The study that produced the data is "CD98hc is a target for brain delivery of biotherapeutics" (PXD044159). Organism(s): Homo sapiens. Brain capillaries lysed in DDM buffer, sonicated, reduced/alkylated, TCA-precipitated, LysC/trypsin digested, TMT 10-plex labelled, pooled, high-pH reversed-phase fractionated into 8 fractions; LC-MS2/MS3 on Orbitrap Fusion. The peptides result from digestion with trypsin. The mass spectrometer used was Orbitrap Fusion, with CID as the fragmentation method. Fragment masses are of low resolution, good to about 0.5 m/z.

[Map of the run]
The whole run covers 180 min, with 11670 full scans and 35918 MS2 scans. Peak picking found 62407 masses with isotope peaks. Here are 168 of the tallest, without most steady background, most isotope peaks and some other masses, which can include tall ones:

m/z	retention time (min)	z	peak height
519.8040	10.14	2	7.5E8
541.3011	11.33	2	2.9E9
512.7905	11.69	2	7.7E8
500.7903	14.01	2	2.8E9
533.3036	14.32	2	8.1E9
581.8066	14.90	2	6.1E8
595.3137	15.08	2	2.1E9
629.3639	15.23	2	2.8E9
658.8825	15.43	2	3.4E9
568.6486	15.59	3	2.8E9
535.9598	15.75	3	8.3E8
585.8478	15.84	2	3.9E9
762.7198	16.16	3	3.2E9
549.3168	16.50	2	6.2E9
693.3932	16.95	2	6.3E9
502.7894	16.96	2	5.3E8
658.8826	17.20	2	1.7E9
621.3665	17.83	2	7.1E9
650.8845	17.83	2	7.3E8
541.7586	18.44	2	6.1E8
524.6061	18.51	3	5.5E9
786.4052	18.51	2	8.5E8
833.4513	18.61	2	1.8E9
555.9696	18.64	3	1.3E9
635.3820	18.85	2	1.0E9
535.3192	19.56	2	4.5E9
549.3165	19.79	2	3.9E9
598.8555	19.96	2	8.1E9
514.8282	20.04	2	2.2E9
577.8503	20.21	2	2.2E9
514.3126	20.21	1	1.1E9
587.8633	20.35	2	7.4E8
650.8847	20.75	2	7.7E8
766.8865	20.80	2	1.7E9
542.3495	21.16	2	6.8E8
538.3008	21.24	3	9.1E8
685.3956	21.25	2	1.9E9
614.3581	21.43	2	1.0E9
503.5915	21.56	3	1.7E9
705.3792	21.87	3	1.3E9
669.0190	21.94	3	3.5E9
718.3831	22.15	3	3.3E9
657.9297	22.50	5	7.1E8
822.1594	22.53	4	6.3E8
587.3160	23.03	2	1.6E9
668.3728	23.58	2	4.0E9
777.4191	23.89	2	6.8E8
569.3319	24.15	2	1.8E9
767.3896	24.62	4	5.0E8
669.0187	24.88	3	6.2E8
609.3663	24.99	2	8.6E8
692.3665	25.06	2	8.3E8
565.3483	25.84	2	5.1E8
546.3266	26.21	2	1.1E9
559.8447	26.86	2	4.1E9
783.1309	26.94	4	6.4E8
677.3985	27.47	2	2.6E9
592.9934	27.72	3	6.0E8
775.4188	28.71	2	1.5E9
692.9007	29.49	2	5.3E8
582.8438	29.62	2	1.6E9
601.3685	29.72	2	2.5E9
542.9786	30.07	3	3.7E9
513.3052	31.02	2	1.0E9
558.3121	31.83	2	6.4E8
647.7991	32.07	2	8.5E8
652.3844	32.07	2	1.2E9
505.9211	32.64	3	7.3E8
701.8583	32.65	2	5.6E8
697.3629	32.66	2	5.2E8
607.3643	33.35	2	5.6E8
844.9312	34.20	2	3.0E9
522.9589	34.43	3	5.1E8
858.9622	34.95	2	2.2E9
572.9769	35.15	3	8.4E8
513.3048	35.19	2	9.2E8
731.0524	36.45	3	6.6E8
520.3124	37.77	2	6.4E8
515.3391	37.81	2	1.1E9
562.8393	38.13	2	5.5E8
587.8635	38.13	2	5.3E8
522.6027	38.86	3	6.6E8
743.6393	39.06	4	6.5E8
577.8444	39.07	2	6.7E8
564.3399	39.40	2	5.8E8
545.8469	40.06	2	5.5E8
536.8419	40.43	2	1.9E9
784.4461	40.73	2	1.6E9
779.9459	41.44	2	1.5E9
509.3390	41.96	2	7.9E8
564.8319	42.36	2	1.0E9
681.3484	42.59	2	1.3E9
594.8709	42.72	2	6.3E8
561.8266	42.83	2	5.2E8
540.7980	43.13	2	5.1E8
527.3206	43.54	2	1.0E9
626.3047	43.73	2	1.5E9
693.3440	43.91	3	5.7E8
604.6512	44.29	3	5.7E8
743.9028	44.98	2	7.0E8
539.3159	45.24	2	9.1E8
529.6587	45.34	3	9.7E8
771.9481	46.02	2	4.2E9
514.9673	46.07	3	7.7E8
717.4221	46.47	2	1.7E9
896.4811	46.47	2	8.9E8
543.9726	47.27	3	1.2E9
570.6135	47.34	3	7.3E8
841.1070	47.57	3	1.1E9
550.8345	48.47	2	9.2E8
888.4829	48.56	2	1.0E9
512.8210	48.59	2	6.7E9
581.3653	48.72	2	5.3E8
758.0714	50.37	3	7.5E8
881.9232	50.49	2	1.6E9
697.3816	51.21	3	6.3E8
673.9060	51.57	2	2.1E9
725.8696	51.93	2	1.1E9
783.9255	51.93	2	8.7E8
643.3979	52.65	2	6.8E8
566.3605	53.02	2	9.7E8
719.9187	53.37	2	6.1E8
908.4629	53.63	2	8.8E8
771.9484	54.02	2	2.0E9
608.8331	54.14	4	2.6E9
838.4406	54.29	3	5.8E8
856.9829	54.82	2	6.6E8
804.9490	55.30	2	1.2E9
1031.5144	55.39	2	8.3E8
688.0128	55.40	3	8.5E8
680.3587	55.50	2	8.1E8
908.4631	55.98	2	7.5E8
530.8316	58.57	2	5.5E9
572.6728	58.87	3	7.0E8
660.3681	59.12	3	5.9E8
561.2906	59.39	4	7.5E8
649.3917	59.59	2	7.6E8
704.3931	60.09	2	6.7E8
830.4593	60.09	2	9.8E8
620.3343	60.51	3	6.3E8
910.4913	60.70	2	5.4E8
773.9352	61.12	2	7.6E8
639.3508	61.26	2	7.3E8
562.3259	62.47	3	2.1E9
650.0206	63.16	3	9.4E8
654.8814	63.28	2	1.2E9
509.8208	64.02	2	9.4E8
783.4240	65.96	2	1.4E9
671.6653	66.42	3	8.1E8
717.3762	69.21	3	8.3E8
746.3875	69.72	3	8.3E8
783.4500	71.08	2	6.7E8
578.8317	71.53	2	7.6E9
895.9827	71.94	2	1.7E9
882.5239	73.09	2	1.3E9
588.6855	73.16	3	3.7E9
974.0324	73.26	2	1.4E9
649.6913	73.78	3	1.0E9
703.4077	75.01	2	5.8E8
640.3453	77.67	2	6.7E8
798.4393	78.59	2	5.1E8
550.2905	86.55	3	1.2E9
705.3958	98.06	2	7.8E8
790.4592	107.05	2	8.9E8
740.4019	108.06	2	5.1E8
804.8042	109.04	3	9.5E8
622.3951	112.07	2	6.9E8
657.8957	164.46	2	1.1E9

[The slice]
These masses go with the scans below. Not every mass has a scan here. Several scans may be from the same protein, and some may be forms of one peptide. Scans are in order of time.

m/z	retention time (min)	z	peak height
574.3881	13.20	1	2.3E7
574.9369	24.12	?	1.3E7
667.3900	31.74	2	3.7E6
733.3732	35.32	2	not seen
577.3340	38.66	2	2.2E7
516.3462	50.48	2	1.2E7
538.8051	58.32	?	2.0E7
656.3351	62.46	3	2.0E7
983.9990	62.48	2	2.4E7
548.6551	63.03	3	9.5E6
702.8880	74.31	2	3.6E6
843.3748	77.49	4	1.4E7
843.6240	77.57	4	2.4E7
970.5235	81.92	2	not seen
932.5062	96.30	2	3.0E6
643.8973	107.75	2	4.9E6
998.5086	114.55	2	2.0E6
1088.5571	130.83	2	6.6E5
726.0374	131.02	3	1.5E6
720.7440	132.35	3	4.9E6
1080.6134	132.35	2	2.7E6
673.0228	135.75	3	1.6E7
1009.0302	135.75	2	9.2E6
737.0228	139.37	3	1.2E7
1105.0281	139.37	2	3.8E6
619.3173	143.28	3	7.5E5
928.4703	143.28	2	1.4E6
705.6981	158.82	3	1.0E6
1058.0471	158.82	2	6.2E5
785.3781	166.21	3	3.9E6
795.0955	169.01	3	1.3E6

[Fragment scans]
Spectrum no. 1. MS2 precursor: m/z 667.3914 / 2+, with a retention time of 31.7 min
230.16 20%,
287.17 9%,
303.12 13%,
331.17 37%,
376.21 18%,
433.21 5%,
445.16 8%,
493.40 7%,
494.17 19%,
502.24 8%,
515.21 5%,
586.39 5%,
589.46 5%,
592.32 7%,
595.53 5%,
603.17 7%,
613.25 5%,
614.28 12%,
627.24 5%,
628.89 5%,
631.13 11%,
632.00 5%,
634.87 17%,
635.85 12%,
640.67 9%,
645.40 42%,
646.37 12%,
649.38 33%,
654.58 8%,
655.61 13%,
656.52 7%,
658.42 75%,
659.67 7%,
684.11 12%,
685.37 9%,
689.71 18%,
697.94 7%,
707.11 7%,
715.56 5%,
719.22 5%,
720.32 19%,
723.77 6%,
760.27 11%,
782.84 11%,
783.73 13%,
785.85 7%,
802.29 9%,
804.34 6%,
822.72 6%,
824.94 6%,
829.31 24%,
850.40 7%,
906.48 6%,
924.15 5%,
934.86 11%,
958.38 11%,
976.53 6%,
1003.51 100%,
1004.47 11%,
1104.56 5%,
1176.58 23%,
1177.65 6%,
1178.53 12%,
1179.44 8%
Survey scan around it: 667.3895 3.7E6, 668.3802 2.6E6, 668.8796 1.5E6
Ranked matches: {"[TMT6plex]-TPSVAGSEK[TMT6plex]": "99%"}
Source protein: Junctional cadherin 5-associated protein (JCAD, Q9P266)
Peak labels:
303.12,a1
331.17,b1
376.21,y1
502.24,y8++
515.21,b3
586.39,a4
592.32,y3
614.28,b4
649.38,y4
658.42,p-H2O++
685.37,b5
720.32,y5
802.29,y6-NH3
829.31,b7
906.48,y7
958.38,b8
1003.51,y8
1004.47,y8 13C

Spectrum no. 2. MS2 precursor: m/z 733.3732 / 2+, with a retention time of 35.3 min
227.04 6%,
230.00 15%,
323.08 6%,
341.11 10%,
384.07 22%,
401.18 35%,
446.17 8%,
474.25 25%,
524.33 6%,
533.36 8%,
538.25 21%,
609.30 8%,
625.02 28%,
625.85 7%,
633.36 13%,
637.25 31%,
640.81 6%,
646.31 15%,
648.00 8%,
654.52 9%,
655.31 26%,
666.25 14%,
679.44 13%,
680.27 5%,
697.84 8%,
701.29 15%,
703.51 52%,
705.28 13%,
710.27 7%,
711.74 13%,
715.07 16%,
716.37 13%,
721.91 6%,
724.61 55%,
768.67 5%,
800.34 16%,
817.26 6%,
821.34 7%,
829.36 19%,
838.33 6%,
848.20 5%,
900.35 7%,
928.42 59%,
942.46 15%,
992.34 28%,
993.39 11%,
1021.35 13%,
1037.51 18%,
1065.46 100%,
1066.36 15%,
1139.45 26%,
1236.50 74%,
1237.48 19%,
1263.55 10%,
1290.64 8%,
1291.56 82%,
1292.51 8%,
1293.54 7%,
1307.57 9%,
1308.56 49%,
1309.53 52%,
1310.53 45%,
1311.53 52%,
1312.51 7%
Ranked matches: {"[TMT6plex]-PFYYQHPER": "99%"}
Source protein: Laminin subunit beta-1 (LAMB1, P07942)
Peak labels:
384.07,y3-NH3
401.18,y3
446.17,a2
474.25,b2
533.36,b6++
538.25,y4
609.30,a3
637.25,b3
646.31,b8++
666.25,y5
724.61,p-H2O++
800.34,b4
829.36,y6
900.35,a5
928.42,b5
992.34,y7
993.39,y7 13C
1037.51,a6
1065.46,b6
1066.36,b6 13C
1139.45,y8
1263.55,a8
1291.56,b8
1292.51,b8 13C

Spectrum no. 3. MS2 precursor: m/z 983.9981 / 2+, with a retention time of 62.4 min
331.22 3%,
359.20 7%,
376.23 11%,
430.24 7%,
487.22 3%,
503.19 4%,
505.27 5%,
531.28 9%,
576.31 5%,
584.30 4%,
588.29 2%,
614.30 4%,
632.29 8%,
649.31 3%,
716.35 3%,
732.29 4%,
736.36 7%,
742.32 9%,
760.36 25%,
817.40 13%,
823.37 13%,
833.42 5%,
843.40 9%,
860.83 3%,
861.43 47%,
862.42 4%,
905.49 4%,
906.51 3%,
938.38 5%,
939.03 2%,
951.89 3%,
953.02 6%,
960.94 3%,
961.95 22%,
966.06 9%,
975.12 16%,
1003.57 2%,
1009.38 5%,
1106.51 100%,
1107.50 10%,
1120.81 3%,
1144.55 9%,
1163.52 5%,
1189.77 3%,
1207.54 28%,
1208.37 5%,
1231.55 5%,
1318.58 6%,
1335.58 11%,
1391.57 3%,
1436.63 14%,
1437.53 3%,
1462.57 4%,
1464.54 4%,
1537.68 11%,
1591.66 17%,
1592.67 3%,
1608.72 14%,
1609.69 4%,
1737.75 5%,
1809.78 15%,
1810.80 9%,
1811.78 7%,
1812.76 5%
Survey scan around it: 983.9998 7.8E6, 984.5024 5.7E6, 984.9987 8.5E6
Ranked matches: {"[TMT6plex]-EATTQTPWSC[Carbamidomethyl]AEK[TMT6plex]": "99%"}
Source protein: KN motif and ankyrin repeat domain-containing protein 3 (KANK3, Q6NY19)
Peak labels:
331.22,a1
376.23,y1
430.24,b2
487.22,y2-H2O
503.19,a3
505.27,y2
531.28,b3
576.31,y3
614.30,b4-H2O
632.29,b4
732.29,a5
736.36,y4
742.32,b5-H2O
760.36,b5
823.37,y5
833.42,a6
843.40,b6-H2O
861.43,b6
862.42,b6 13C
975.12,p-H2O++
1009.38,y6
1106.51,y7
1107.50,y7 13C
1144.55,b8
1207.54,y8
1208.37,y8 13C
1231.55,b9
1318.58,y9-NH3
1335.58,y9
1391.57,b10
1436.63,y10
1437.53,y10 13C
1462.57,b11
1537.68,y11
1591.66,b12
1592.67,b12 13C
1608.72,y12
1609.69,y12 13C

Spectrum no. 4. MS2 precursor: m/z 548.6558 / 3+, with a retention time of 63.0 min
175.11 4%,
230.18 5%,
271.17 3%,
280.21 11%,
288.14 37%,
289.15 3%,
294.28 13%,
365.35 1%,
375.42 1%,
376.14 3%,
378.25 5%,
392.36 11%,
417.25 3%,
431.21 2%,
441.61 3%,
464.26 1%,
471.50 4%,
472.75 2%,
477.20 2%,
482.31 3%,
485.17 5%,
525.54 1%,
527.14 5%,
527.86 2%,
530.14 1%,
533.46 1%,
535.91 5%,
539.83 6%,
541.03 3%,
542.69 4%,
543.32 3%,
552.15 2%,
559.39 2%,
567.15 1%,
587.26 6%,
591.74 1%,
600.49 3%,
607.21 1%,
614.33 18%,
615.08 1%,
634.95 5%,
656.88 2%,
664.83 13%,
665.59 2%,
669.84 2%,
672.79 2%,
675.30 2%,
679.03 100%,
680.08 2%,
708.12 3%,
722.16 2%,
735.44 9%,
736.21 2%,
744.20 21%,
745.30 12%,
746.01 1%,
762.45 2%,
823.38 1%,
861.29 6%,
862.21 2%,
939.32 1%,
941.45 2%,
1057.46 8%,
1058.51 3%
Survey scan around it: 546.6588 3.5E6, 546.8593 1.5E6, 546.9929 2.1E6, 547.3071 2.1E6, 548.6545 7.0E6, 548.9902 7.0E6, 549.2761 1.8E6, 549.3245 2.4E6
Ranked matches: {"[TMT6plex]-K[TMT6plex]PVWEEELR": "99%"}
Source protein: Junctional cadherin 5-associated protein (JCAD, Q9P266)
Peak labels:
175.11,y1
271.17,y2-NH3
288.14,y2
294.28,b1++
392.36,b3++
417.25,y3
485.17,b4++
559.39,a1
587.26,b1
614.33,b6++
679.03,b7++
735.44,b8++
861.29,y6
862.21,y6 13C
1057.46,y8
1058.51,y8 13C

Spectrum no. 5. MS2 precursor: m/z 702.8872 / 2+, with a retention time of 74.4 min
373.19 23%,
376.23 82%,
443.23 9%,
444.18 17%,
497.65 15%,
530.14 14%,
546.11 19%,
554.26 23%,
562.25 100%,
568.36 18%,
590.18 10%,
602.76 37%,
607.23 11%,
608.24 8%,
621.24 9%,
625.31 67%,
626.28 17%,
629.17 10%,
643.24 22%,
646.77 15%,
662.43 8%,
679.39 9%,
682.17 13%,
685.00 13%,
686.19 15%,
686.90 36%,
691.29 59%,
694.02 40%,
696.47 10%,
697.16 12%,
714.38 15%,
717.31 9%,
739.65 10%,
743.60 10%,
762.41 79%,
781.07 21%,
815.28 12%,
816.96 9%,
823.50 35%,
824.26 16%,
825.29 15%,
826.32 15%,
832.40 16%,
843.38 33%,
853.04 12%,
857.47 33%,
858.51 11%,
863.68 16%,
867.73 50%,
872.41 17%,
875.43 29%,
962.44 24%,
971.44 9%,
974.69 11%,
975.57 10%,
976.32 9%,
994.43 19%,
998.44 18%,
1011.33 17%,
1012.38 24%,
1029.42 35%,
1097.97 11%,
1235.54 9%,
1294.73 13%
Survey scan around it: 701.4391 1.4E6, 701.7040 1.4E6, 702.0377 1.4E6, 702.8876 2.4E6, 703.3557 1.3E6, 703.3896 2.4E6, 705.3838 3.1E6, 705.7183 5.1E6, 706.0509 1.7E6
Ranked matches: {"SLNQSLAEWK[TMT6plex]": "99%"}
Source protein: Sodium/potassium-transporting ATPase subunit beta-3 (ATP1B3, P54709)
Peak labels:
376.23,y1
443.23,b4
530.14,b5
562.25,y2
602.76,y8++
625.31,b6-H2O
643.24,b6
691.29,y3
694.02,p-H2O++
714.38,b7
762.41,y4
843.38,b8
875.43,y5
962.44,y6
1011.33,b9-H2O
1012.38,b9-NH3
1029.42,b9

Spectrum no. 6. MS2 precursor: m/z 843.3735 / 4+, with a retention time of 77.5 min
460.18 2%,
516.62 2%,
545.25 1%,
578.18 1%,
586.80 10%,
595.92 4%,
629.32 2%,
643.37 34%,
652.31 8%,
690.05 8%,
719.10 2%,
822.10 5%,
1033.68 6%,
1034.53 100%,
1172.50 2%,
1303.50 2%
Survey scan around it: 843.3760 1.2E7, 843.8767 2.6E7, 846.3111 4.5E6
Ranked matches: {"[TMT6plex]-SC[Carbamidomethyl]AC[Carbamidomethyl]NPLGTIPGGNPC[Carbamidomethyl]DSETGHC[Carbamidomethyl]YC[Carbamidomethyl]K[TMT6plex]": "60%", "none of these": "40%"}
Source protein: Laminin subunit beta-1 (LAMB1, P07942), if the peptide is right
Peak labels:
586.80,b9-H2O++
595.92,b9++
643.37,b10-H2O++
822.10,b5
1034.53,y16++
1172.50,b9-H2O

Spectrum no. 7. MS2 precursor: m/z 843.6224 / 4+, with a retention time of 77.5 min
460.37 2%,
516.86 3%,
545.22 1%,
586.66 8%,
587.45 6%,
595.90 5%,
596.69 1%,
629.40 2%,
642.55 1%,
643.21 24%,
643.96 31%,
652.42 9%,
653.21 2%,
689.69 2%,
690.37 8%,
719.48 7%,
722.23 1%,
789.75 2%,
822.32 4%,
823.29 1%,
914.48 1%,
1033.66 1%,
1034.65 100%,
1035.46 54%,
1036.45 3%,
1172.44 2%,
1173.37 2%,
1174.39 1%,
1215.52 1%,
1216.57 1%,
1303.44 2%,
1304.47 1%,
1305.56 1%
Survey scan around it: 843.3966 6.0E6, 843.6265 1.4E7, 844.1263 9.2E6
Ranked matches: {"[TMT6plex]-SC[Carbamidomethyl]AC[Carbamidomethyl]NPLGTIPGGN[Deamidated]PC[Carbamidomethyl]DSETGHC[Carbamidomethyl]YC[Carbamidomethyl]K[TMT6plex]": "25%", "[TMT6plex]-SC[Carbamidomethyl]AC[Carbamidomethyl]NPLGTIPGGNPC[Carbamidomethyl]DSETGHC[Carbamidomethyl]YC[Carbamidomethyl]K[TMT6plex] via the M+1 peak": "25%", "none of these": "50%"}
Source protein: Laminin subunit beta-1 (LAMB1, P07942), if the peptide is right
Peak labels under the best match:
516.86,b7++
595.90,b9++
652.42,b10++ or y15-NH3+++
690.37,b4-H2O or y16+++
822.32,b5
823.29,b5 13C
1034.65,y16++
1172.44,b9-H2O
1173.37,b9-H2O 13C

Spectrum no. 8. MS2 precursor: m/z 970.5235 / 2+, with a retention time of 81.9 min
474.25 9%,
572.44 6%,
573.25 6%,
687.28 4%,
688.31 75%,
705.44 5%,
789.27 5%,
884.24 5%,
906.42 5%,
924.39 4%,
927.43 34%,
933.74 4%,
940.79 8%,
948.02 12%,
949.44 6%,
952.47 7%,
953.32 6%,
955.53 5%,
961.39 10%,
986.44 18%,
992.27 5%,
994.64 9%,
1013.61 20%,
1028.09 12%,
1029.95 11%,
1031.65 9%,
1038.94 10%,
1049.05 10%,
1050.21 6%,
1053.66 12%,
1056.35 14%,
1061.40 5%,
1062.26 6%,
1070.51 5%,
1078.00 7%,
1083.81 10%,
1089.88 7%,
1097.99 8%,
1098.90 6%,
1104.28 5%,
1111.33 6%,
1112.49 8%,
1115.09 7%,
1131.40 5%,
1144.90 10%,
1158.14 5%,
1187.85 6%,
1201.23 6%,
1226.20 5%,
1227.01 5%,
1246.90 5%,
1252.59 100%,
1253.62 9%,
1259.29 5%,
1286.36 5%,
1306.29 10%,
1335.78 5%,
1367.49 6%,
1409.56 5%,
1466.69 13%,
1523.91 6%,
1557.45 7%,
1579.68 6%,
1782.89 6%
Ranked matches: {"[TMT6plex]-MIVDPVEPHGEMK[TMT6plex]": "99%"}
Source protein: Transcription intermediary factor 1-beta (TRIM28, Q13263)
Peak labels:
474.25,b2
688.31,b4
927.43,y6
961.39,p-H2O++
1013.61,b7
1056.35,y7
1252.59,y9
1253.62,y9 13C
1367.49,y10
1466.69,y11
1579.68,y12

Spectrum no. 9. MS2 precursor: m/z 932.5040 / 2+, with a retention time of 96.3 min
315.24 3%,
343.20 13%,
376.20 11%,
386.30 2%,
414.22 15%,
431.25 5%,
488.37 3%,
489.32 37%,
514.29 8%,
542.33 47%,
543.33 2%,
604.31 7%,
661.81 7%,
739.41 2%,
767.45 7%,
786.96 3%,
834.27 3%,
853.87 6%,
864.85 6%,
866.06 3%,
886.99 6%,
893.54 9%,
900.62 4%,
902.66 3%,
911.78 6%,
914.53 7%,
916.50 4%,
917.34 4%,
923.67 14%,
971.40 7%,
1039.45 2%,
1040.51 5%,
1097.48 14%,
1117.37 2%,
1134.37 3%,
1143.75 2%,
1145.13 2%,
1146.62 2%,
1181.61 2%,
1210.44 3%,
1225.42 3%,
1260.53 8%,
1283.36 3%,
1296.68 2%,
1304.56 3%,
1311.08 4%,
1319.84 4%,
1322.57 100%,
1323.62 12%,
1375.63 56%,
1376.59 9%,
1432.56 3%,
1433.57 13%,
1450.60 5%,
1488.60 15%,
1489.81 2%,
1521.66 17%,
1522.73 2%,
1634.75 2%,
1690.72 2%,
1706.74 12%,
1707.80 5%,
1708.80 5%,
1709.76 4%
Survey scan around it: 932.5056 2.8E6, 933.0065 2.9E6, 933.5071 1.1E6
Ranked matches: {"[TMT6plex]-LAQPQGFC[Carbamidomethyl]EDIK[TMT6plex]": "99%"}
Source protein: Junctional cadherin 5-associated protein (JCAD, Q9P266)
Peak labels:
315.24,a1
343.20,b1
376.20,y1
386.30,a2
414.22,b2
489.32,y2
514.29,a3
542.33,b3
543.33,b3 13C
604.31,y3
661.81,y9++
739.41,a5
767.45,b5
893.54,y5
923.67,p-H2O++
971.40,b7
1040.51,y6
1097.48,y7
1260.53,b9
1304.56,y9-H2O
1322.57,y9
1323.62,y9 13C
1375.63,b10
1376.59,b10 13C
1432.56,y10-H2O
1433.57,y10-NH3
1450.60,y10
1488.60,b11
1521.66,y11
1522.73,y11 13C

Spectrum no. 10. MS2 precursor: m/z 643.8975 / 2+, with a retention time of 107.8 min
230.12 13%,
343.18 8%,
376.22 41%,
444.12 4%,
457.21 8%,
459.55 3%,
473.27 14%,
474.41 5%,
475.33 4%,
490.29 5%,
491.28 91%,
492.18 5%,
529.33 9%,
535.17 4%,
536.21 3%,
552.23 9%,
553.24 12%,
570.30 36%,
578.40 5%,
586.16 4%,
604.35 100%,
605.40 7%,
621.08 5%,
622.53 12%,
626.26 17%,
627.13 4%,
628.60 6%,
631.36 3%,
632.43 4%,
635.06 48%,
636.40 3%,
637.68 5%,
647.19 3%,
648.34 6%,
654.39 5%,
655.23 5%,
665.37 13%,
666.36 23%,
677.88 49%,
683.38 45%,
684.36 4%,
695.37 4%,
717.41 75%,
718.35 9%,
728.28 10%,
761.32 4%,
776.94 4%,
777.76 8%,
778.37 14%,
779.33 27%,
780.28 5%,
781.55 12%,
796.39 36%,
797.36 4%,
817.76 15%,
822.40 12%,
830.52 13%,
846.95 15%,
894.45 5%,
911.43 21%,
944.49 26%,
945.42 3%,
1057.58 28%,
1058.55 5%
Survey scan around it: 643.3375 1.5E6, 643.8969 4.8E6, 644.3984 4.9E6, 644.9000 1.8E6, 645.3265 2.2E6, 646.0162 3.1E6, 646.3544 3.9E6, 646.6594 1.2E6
Ranked matches: {"TQLNLLLDK[TMT6plex]": "99%"}
Source protein: Unconventional myosin-VI (MYO6, Q9UM54)
Peak labels:
230.12,b2
343.18,b3
376.22,y1
457.21,b4
473.27,y2-H2O or y6++
491.28,y2
492.18,y2 13C
529.33,y7++
552.23,b5-H2O
553.24,b5-NH3
570.30,b5
604.35,y3
605.40,y3 13C
635.06,p-H2O++
665.37,b6-H2O
666.36,b6-NH3
683.38,b6
684.36,b6 13C
717.41,y4
718.35,y4 13C
778.37,b7-H2O
779.33,b7-NH3
780.28,b7-NH3 13C
796.39,b7
797.36,b7 13C
830.52,y5
894.45,b8-NH3
911.43,b8
944.49,y6
945.42,y6 13C
1057.58,y7
1058.55,y7 13C

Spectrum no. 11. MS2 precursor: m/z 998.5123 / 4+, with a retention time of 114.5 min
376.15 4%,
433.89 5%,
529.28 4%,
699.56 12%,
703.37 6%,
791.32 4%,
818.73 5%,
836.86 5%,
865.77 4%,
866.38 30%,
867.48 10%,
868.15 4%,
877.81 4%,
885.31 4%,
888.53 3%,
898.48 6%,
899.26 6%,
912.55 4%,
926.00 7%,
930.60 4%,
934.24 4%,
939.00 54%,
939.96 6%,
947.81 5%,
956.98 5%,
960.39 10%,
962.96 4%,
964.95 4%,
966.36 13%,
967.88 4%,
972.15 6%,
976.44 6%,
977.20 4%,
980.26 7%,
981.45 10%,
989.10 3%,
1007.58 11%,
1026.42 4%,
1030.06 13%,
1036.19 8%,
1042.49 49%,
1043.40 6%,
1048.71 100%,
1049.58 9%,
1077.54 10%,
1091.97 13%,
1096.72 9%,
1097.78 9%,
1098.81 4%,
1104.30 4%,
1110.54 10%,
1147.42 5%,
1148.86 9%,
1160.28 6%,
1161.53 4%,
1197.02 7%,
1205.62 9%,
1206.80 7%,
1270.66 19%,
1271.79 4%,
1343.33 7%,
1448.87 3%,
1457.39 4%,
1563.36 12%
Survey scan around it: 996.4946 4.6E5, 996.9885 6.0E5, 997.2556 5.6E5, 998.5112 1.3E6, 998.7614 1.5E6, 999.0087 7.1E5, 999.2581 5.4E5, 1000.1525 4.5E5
Ranked matches: {"[TMT6plex]-SPPQNIPNPYLEDTVPINVC[Carbamidomethyl]GGHSQQQSPTEK[TMT6plex] via the M+1 peak": "70%", "[TMT6plex]-SPPQNIPNPYLEDTVPIN[Deamidated]VC[Carbamidomethyl]GGHSQQQSPTEK[TMT6plex]": "15%", "none of these": "15%"}
Source protein: Junctional cadherin 5-associated protein (JCAD, Q9P266)
Peak labels under the best match:
376.15,y1
699.56,y17+++
703.37,y4
836.86,y13++
866.38,b6
867.48,b6 13C
1042.49,y26+++
1048.71,y17++
1077.54,b8
1110.54,b18++
1148.86,y19++
1270.66,y21++
1457.39,y24++

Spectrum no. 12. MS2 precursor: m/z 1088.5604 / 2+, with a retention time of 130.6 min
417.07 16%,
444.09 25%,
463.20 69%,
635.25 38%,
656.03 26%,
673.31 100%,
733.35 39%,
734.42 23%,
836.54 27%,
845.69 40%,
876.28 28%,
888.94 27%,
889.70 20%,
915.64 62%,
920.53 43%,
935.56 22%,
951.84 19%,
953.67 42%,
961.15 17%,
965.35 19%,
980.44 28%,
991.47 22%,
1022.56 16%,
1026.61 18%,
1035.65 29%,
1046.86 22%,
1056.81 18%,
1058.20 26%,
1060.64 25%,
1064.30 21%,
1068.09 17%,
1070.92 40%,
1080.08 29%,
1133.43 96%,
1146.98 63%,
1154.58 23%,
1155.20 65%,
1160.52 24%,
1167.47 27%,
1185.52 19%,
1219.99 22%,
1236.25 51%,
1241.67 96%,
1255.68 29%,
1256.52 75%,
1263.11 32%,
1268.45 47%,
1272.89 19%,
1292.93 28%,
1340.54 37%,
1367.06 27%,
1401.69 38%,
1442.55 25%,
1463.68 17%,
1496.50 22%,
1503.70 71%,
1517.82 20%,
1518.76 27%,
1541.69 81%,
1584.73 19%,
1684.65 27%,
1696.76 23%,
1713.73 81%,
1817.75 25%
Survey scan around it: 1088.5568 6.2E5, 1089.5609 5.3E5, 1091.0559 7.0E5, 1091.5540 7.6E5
Ranked matches: {"[TMT6plex]-DVNDYVSYAWVGDSK[TMT6plex]": "90%"}
Source protein: Inositol polyphosphate 5-phosphatase K (INPP5K, Q9BT40)
Peak labels:
444.09,b2
463.20,y2
635.25,y4
673.31,b4
836.54,b5
920.53,y6
935.56,b6
991.47,y7
1022.56,b7
1154.58,y8
1167.47,b8-H2O
1185.52,b8
1241.67,y9
1256.52,b9
1340.54,y10
1442.55,b10
1503.70,y11
1541.69,b11
1696.76,b13-NH3
1713.73,b13

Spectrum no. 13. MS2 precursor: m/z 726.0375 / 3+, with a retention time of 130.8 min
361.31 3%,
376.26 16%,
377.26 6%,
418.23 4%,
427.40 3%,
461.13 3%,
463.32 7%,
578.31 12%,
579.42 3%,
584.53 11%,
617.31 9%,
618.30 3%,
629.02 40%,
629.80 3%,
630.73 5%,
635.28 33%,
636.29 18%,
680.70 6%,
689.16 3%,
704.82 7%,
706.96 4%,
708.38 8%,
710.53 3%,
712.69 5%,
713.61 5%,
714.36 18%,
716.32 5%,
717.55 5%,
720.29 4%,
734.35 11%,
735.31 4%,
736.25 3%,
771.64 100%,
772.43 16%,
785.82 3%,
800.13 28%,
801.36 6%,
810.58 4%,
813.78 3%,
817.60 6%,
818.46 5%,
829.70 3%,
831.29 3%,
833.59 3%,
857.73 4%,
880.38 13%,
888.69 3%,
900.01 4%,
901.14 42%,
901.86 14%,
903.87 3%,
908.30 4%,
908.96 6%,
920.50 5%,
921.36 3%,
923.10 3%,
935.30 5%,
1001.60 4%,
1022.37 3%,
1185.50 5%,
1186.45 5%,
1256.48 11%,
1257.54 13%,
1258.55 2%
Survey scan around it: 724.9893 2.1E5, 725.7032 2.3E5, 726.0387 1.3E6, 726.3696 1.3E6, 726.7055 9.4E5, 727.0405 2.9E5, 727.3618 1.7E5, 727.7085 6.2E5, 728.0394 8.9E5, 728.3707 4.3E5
The same neutral mass as scan 12, at another charge and at about the same time. Recurring here: that scan's b7, b8, b9, y2, y4 and y6.
Ranked matches: {"[TMT6plex]-DVNDYVSYAWVGDSK[TMT6plex]": "99%"}
Source protein: Inositol polyphosphate 5-phosphatase K (INPP5K, Q9BT40)
Peak labels:
376.26,y1
463.32,y2
578.31,y3
579.42,y3 13C
584.53,b8-H2O++
617.31,y4-H2O
629.02,b9++
635.28,y4
636.29,y4 13C
716.32,y5-H2O
734.35,y5
735.31,y5 13C
771.64,b11++
800.13,b12++
901.14,b14++
920.50,y6
921.36,y6 13C
1022.37,b7
1185.50,b8
1256.48,b9

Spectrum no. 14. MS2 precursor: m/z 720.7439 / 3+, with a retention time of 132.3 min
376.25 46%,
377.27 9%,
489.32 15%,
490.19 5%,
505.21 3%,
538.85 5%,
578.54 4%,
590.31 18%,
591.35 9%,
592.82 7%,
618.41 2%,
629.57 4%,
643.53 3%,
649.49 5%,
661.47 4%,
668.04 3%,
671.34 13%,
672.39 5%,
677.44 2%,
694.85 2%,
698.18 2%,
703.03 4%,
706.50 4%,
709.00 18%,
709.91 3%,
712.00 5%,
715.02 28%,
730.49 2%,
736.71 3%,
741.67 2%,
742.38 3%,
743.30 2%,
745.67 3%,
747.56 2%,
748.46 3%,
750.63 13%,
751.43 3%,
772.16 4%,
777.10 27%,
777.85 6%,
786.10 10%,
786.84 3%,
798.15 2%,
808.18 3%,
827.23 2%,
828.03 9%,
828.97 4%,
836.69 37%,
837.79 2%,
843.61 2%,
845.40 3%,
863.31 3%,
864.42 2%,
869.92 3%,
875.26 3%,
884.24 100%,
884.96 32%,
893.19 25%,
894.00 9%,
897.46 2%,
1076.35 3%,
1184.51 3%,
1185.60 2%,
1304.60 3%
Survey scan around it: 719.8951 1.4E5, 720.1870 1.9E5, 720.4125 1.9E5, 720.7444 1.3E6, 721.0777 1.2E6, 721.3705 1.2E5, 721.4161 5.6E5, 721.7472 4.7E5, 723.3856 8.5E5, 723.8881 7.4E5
Ranked matches: {"[TMT6plex]-QLSLPETGELDSATLK[TMT6plex]": "99%"}
Source protein: Matrix metalloproteinase-9 (MMP9, P14780)
Peak labels:
376.25,y1
377.27,y1 13C
489.32,y2
490.19,y2 13C
590.31,y3
591.35,y3 13C
592.82,b9++
649.49,b10++
661.47,y4
671.34,b4
672.39,b4 13C
715.02,p-H2O+++
730.49,y5-H2O
748.46,y5
750.63,b12++
777.10,b13-H2O++
786.10,b13++
836.69,b14++
863.31,y6
884.24,b15-H2O++
893.19,b15++ or y15-H2O++
897.46,b6
1184.51,b9
1185.60,b9 13C

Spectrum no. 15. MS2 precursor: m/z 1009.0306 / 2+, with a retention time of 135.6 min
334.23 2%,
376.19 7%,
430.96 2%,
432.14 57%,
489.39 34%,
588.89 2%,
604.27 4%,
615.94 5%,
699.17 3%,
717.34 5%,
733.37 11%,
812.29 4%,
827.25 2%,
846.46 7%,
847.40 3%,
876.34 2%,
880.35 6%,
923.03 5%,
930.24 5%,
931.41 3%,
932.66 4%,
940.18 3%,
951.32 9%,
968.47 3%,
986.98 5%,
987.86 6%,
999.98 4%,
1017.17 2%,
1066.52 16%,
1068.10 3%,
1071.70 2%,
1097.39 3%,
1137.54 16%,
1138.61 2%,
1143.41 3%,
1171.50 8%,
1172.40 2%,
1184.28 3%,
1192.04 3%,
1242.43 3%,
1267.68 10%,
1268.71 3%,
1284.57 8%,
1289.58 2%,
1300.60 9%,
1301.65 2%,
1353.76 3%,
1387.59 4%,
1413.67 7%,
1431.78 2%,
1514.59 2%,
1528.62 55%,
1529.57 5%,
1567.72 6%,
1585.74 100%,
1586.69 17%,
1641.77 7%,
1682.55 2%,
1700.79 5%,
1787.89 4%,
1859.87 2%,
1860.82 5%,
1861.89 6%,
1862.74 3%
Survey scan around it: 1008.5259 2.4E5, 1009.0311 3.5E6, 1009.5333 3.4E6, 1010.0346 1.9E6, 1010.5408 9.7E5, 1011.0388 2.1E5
Ranked matches: {"[TMT6plex]-SDPTSYAGYIEDLK[TMT6plex]": "99%"}
Source protein: Sodium/potassium-transporting ATPase subunit beta-3 (ATP1B3, P54709)
Peak labels:
376.19,y1
432.14,b2
489.39,y2
604.27,y3
699.17,b5-H2O
717.34,b5
733.37,y4
846.46,y5
847.40,y5 13C
880.35,b6
951.32,b7
999.98,p-H2O++
1066.52,y7
1137.54,y8
1138.61,y8 13C
1143.41,a9
1171.50,b9
1172.40,b9 13C
1284.57,b10
1300.60,y9
1301.65,y9 13C
1387.59,y10
1413.67,b11
1528.62,b12
1529.57,b12 13C
1567.72,y12-H2O
1585.74,y12
1586.69,y12 13C
1641.77,b13
1700.79,y13

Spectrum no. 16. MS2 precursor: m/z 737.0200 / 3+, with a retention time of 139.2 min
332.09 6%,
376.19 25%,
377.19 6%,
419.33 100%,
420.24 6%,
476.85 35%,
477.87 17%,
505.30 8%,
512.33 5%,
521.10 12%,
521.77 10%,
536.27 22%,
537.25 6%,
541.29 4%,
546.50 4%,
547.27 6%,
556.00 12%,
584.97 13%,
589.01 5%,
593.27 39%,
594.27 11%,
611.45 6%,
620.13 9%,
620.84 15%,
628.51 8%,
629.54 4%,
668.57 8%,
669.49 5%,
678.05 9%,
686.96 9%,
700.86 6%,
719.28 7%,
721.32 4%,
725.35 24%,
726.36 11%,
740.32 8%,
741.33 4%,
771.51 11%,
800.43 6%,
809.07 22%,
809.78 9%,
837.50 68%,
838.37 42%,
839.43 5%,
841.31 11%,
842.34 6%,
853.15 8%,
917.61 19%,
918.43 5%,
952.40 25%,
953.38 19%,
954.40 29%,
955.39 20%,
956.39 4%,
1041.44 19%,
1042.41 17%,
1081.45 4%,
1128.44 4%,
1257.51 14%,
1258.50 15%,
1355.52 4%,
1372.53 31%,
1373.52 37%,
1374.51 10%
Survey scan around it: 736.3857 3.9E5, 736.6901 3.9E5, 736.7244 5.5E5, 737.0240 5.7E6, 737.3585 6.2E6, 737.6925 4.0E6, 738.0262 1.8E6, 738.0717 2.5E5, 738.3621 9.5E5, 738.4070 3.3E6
Ranked matches: {"[TMT6plex]-EGFYDLSSEDPFGC[Carbamidomethyl]K[TMT6plex]": "99%"}
Source protein: Laminin subunit beta-1 (LAMB1, P07942)
Peak labels:
376.19,y1
377.19,y1 13C
419.33,y5++
476.85,y6++
512.33,b7-H2O++
521.10,b7++
536.27,y2
537.25,y2 13C
541.29,y7++
556.00,b8-H2O++
584.97,y8++
593.27,y3
594.27,y3 13C
628.51,y9++
686.96,b10++
740.32,y4
741.33,y4 13C
809.07,b12++
837.50,b13++ or y5
841.31,b5
842.34,b5 13C
917.61,b14++
952.40,y6
953.38,y6 13C
954.40,b6
955.39,b6 13C
1041.44,b7
1081.45,y7
1128.44,b8
1257.51,b9
1372.53,b10

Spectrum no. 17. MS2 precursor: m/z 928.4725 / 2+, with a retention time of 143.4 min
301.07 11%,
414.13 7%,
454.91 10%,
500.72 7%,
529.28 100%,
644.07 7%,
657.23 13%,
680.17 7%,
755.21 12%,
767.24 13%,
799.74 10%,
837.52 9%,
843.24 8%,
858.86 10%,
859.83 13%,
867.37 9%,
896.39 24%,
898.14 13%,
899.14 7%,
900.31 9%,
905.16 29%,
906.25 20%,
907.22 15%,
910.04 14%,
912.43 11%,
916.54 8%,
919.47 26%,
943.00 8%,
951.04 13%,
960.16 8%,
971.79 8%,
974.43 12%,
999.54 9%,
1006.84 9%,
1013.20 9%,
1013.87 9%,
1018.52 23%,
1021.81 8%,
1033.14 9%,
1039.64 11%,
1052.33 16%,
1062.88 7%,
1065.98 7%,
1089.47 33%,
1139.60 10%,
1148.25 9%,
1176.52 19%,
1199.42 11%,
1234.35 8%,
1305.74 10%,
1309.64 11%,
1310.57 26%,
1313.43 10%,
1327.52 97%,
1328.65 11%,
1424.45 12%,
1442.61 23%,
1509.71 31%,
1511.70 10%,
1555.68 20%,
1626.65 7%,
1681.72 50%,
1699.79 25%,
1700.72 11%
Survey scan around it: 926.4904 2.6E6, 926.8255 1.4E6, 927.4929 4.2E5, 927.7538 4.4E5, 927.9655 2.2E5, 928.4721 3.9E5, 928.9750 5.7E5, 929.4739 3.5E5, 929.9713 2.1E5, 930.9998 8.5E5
Ranked matches: {"[TMT6plex]-ALDQFTLASFGEGDR": "99%"}
Source protein: Protein furry homolog (FRY, Q5TBA9)
Peak labels:
301.07,b1
414.13,b2
529.28,b3
657.23,b4
680.17,y6
767.24,y7
919.47,p-H2O++
1018.52,b7
1052.33,y10
1089.47,b8
1176.52,b9
1199.42,y11
1310.57,y12-NH3
1327.52,y12
1328.65,y12 13C
1442.61,y13
1509.71,b12
1555.68,y14
1681.72,b14

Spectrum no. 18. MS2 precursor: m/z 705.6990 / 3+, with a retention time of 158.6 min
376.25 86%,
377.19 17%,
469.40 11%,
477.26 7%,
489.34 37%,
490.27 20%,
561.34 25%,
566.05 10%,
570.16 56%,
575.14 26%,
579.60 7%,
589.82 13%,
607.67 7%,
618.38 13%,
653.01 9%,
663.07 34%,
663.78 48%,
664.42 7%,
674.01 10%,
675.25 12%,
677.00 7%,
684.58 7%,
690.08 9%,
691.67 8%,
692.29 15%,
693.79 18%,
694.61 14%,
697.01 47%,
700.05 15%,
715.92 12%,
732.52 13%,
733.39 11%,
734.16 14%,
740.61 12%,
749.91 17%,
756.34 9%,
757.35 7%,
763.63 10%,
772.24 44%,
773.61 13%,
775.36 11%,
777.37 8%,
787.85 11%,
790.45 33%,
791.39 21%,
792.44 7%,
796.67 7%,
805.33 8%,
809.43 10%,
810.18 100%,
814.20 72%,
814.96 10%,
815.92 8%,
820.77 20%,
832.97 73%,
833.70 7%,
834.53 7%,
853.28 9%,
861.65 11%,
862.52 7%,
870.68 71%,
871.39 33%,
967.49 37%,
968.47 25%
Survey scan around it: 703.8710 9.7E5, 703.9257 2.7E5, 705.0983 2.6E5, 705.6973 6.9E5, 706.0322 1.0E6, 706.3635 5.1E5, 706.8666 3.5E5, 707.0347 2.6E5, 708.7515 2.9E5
Ranked matches: {"[TMT6plex]-FVDFNDPNFGDELK[TMT6plex]": "99%"}
Source protein: Transformation/transcription domain-associated protein (TRRAP, Q9Y4A5)
Peak labels:
376.25,y1
469.40,y6++
489.34,y2
575.14,y8++
589.82,b8++
618.38,y3
663.78,b9++
692.29,b10++
733.39,y4
790.45,y5
791.39,y5 13C
814.20,b12++
870.68,b13++
967.49,b6
968.47,b6 13C

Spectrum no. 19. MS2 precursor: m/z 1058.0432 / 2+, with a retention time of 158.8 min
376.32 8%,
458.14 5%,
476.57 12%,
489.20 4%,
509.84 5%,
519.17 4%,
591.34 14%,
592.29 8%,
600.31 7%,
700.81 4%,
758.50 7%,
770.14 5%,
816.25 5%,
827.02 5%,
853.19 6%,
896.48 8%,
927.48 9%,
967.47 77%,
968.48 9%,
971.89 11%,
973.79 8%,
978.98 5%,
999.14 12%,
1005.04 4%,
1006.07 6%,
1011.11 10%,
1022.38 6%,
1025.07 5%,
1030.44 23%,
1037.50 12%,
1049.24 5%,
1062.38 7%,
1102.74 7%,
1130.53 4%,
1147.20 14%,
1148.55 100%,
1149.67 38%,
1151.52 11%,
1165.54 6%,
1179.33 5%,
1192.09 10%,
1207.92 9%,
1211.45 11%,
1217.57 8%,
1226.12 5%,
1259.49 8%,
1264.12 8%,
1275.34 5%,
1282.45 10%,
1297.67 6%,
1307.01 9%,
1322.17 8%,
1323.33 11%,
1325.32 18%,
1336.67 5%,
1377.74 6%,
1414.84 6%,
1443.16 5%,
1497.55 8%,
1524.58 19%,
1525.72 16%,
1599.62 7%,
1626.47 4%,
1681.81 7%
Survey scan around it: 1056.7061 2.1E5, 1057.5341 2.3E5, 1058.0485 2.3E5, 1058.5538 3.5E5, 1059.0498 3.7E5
The same neutral mass as scan 18, in a different charge state and at about the same time. Shared peaks include scan 18's b6, y1 and y2.
Ranked matches: {"[TMT6plex]-FVDFNDPNFGDELK[TMT6plex]": "99%"}
Source protein: Transformation/transcription domain-associated protein (TRRAP, Q9Y4A5)
Peak labels:
376.32,y1
458.14,b2-H2O
476.57,b2
489.20,y2
591.34,b3
600.31,y3-H2O
967.47,b6
968.48,b6 13C
1049.24,p-H2O++
1130.53,y8-H2O
1148.55,y8
1149.67,y8 13C
1297.67,a9
1377.74,y10
1497.55,b11
1524.58,y11
1525.72,y11 13C

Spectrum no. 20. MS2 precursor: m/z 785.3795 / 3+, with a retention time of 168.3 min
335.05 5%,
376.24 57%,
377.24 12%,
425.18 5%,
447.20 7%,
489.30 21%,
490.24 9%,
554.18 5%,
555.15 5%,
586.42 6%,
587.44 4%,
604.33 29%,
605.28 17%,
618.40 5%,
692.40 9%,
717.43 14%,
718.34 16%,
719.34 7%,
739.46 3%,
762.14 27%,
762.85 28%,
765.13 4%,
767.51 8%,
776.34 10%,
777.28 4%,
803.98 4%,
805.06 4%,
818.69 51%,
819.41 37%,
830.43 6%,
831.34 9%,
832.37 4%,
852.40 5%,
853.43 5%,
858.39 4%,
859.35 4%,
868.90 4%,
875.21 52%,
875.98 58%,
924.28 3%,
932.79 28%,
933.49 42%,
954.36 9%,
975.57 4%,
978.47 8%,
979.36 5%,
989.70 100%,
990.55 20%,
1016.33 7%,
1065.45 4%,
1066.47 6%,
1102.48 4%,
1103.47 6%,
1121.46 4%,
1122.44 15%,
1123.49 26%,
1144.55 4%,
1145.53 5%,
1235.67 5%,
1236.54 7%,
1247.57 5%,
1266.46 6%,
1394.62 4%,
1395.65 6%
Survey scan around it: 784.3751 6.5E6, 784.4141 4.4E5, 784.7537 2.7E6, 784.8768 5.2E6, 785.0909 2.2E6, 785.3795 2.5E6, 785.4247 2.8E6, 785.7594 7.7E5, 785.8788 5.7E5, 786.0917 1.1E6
Ranked matches: unassigned

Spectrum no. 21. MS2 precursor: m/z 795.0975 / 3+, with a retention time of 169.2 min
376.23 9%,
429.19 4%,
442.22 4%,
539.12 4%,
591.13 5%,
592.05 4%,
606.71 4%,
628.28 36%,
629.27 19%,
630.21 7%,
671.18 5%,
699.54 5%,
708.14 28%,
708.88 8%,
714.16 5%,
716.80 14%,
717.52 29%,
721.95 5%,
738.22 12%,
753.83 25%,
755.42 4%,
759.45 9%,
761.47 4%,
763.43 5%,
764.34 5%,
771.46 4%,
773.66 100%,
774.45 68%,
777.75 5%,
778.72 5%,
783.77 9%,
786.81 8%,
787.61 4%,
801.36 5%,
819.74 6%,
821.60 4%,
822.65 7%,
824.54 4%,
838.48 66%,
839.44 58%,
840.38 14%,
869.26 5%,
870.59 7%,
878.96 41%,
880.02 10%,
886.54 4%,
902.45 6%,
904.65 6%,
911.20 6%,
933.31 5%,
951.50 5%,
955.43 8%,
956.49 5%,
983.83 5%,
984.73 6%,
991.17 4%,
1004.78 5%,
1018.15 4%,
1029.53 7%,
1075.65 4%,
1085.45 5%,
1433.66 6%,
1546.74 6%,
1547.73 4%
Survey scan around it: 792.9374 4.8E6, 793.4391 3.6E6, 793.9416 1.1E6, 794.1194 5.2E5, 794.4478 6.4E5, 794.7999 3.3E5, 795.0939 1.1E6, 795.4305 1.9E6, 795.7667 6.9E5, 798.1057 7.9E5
Ranked matches: {"[TMT6plex]-VLSPESLSC[Carbamidomethyl]TEIPIPLNER": "99%"}
Source protein: Junctional cadherin 5-associated protein (JCAD, Q9P266)
Peak labels:
442.22,b2
628.28,y5
629.27,y5 13C
708.14,b11-H2O++
716.80,b11++
755.42,b5
771.46,y13++
773.66,b12++
838.48,y7
878.96,b14++
951.50,y8
955.43,b7
956.49,b7 13C

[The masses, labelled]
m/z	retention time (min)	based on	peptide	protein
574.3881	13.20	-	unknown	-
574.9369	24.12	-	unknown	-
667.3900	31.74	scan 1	[TMT6plex]-TPSVAGSEK[TMT6plex]	JCAD
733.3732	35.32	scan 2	[TMT6plex]-PFYYQHPER	LAMB1
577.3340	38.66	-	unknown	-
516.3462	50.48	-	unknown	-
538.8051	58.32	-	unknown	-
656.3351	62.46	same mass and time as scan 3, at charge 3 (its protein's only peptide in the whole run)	[TMT6plex]-EATTQTPWSC[Carbamidomethyl]AEK[TMT6plex]	KANK3 (rests on one peptide)
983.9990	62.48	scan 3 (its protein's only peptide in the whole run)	[TMT6plex]-EATTQTPWSC[Carbamidomethyl]AEK[TMT6plex]	KANK3 (rests on one peptide)
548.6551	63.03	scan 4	[TMT6plex]-K[TMT6plex]PVWEEELR	JCAD
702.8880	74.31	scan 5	SLNQSLAEWK[TMT6plex]	ATP1B3
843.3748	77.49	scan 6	[TMT6plex]-SC[Carbamidomethyl]AC[Carbamidomethyl]NPLGTIPGGNPC[Carbamidomethyl]DSETGHC[Carbamidomethyl]YC[Carbamidomethyl]K[TMT6plex] (uncertain)	LAMB1, if the peptide is right
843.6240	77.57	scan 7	[TMT6plex]-SC[Carbamidomethyl]AC[Carbamidomethyl]NPLGTIPGGN[Deamidated]PC[Carbamidomethyl]DSETGHC[Carbamidomethyl]YC[Carbamidomethyl]K[TMT6plex] (only a guess)	LAMB1, if the peptide is right
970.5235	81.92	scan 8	[TMT6plex]-MIVDPVEPHGEMK[TMT6plex]	TRIM28
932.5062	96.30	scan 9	[TMT6plex]-LAQPQGFC[Carbamidomethyl]EDIK[TMT6plex]	JCAD
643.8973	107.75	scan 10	TQLNLLLDK[TMT6plex]	MYO6
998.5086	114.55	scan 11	[TMT6plex]-SPPQNIPNPYLEDTVPINVC[Carbamidomethyl]GGHSQQQSPTEK[TMT6plex] via the M+1 peak (uncertain)	JCAD
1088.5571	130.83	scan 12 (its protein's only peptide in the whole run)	[TMT6plex]-DVNDYVSYAWVGDSK[TMT6plex]	INPP5K (rests on one peptide)
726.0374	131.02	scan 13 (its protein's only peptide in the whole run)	[TMT6plex]-DVNDYVSYAWVGDSK[TMT6plex]	INPP5K (rests on one peptide)
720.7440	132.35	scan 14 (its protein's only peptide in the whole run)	[TMT6plex]-QLSLPETGELDSATLK[TMT6plex]	MMP9 (rests on one peptide)
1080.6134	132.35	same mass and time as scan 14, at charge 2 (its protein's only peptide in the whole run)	[TMT6plex]-QLSLPETGELDSATLK[TMT6plex]	MMP9 (rests on one peptide)
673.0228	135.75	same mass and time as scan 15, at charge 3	[TMT6plex]-SDPTSYAGYIEDLK[TMT6plex]	ATP1B3
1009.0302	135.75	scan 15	[TMT6plex]-SDPTSYAGYIEDLK[TMT6plex]	ATP1B3
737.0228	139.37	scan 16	[TMT6plex]-EGFYDLSSEDPFGC[Carbamidomethyl]K[TMT6plex]	LAMB1
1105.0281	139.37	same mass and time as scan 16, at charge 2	[TMT6plex]-EGFYDLSSEDPFGC[Carbamidomethyl]K[TMT6plex]	LAMB1
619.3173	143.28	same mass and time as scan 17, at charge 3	[TMT6plex]-ALDQFTLASFGEGDR	FRY
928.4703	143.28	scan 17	[TMT6plex]-ALDQFTLASFGEGDR	FRY
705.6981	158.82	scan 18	[TMT6plex]-FVDFNDPNFGDELK[TMT6plex]	TRRAP
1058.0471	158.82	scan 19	[TMT6plex]-FVDFNDPNFGDELK[TMT6plex]	TRRAP
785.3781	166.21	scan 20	unknown	-
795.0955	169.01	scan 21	[TMT6plex]-VLSPESLSC[Carbamidomethyl]TEIPIPLNER	JCAD

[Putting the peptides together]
- Scans 1, 4, 9, 11 and 21: 5 peptides of Junctional cadherin 5-associated protein (JCAD, Q9P266). These scans cover residues 166-174, 235-253, 348-379, 436-447 and 1223-1231 of its 1359 residues.
- Scans 2 and 16: 2 peptides of Laminin subunit beta-1 (LAMB1, P07942). These scans cover residues 379-387 and 442-456 of its 1786 residues. Scans 6 and 7 may belong here too.
- Scans 5 and 15: 2 peptides of Sodium/potassium-transporting ATPase subunit beta-3 (ATP1B3, P54709). These scans cover residues 8-17 and 98-111 of its 279 residues.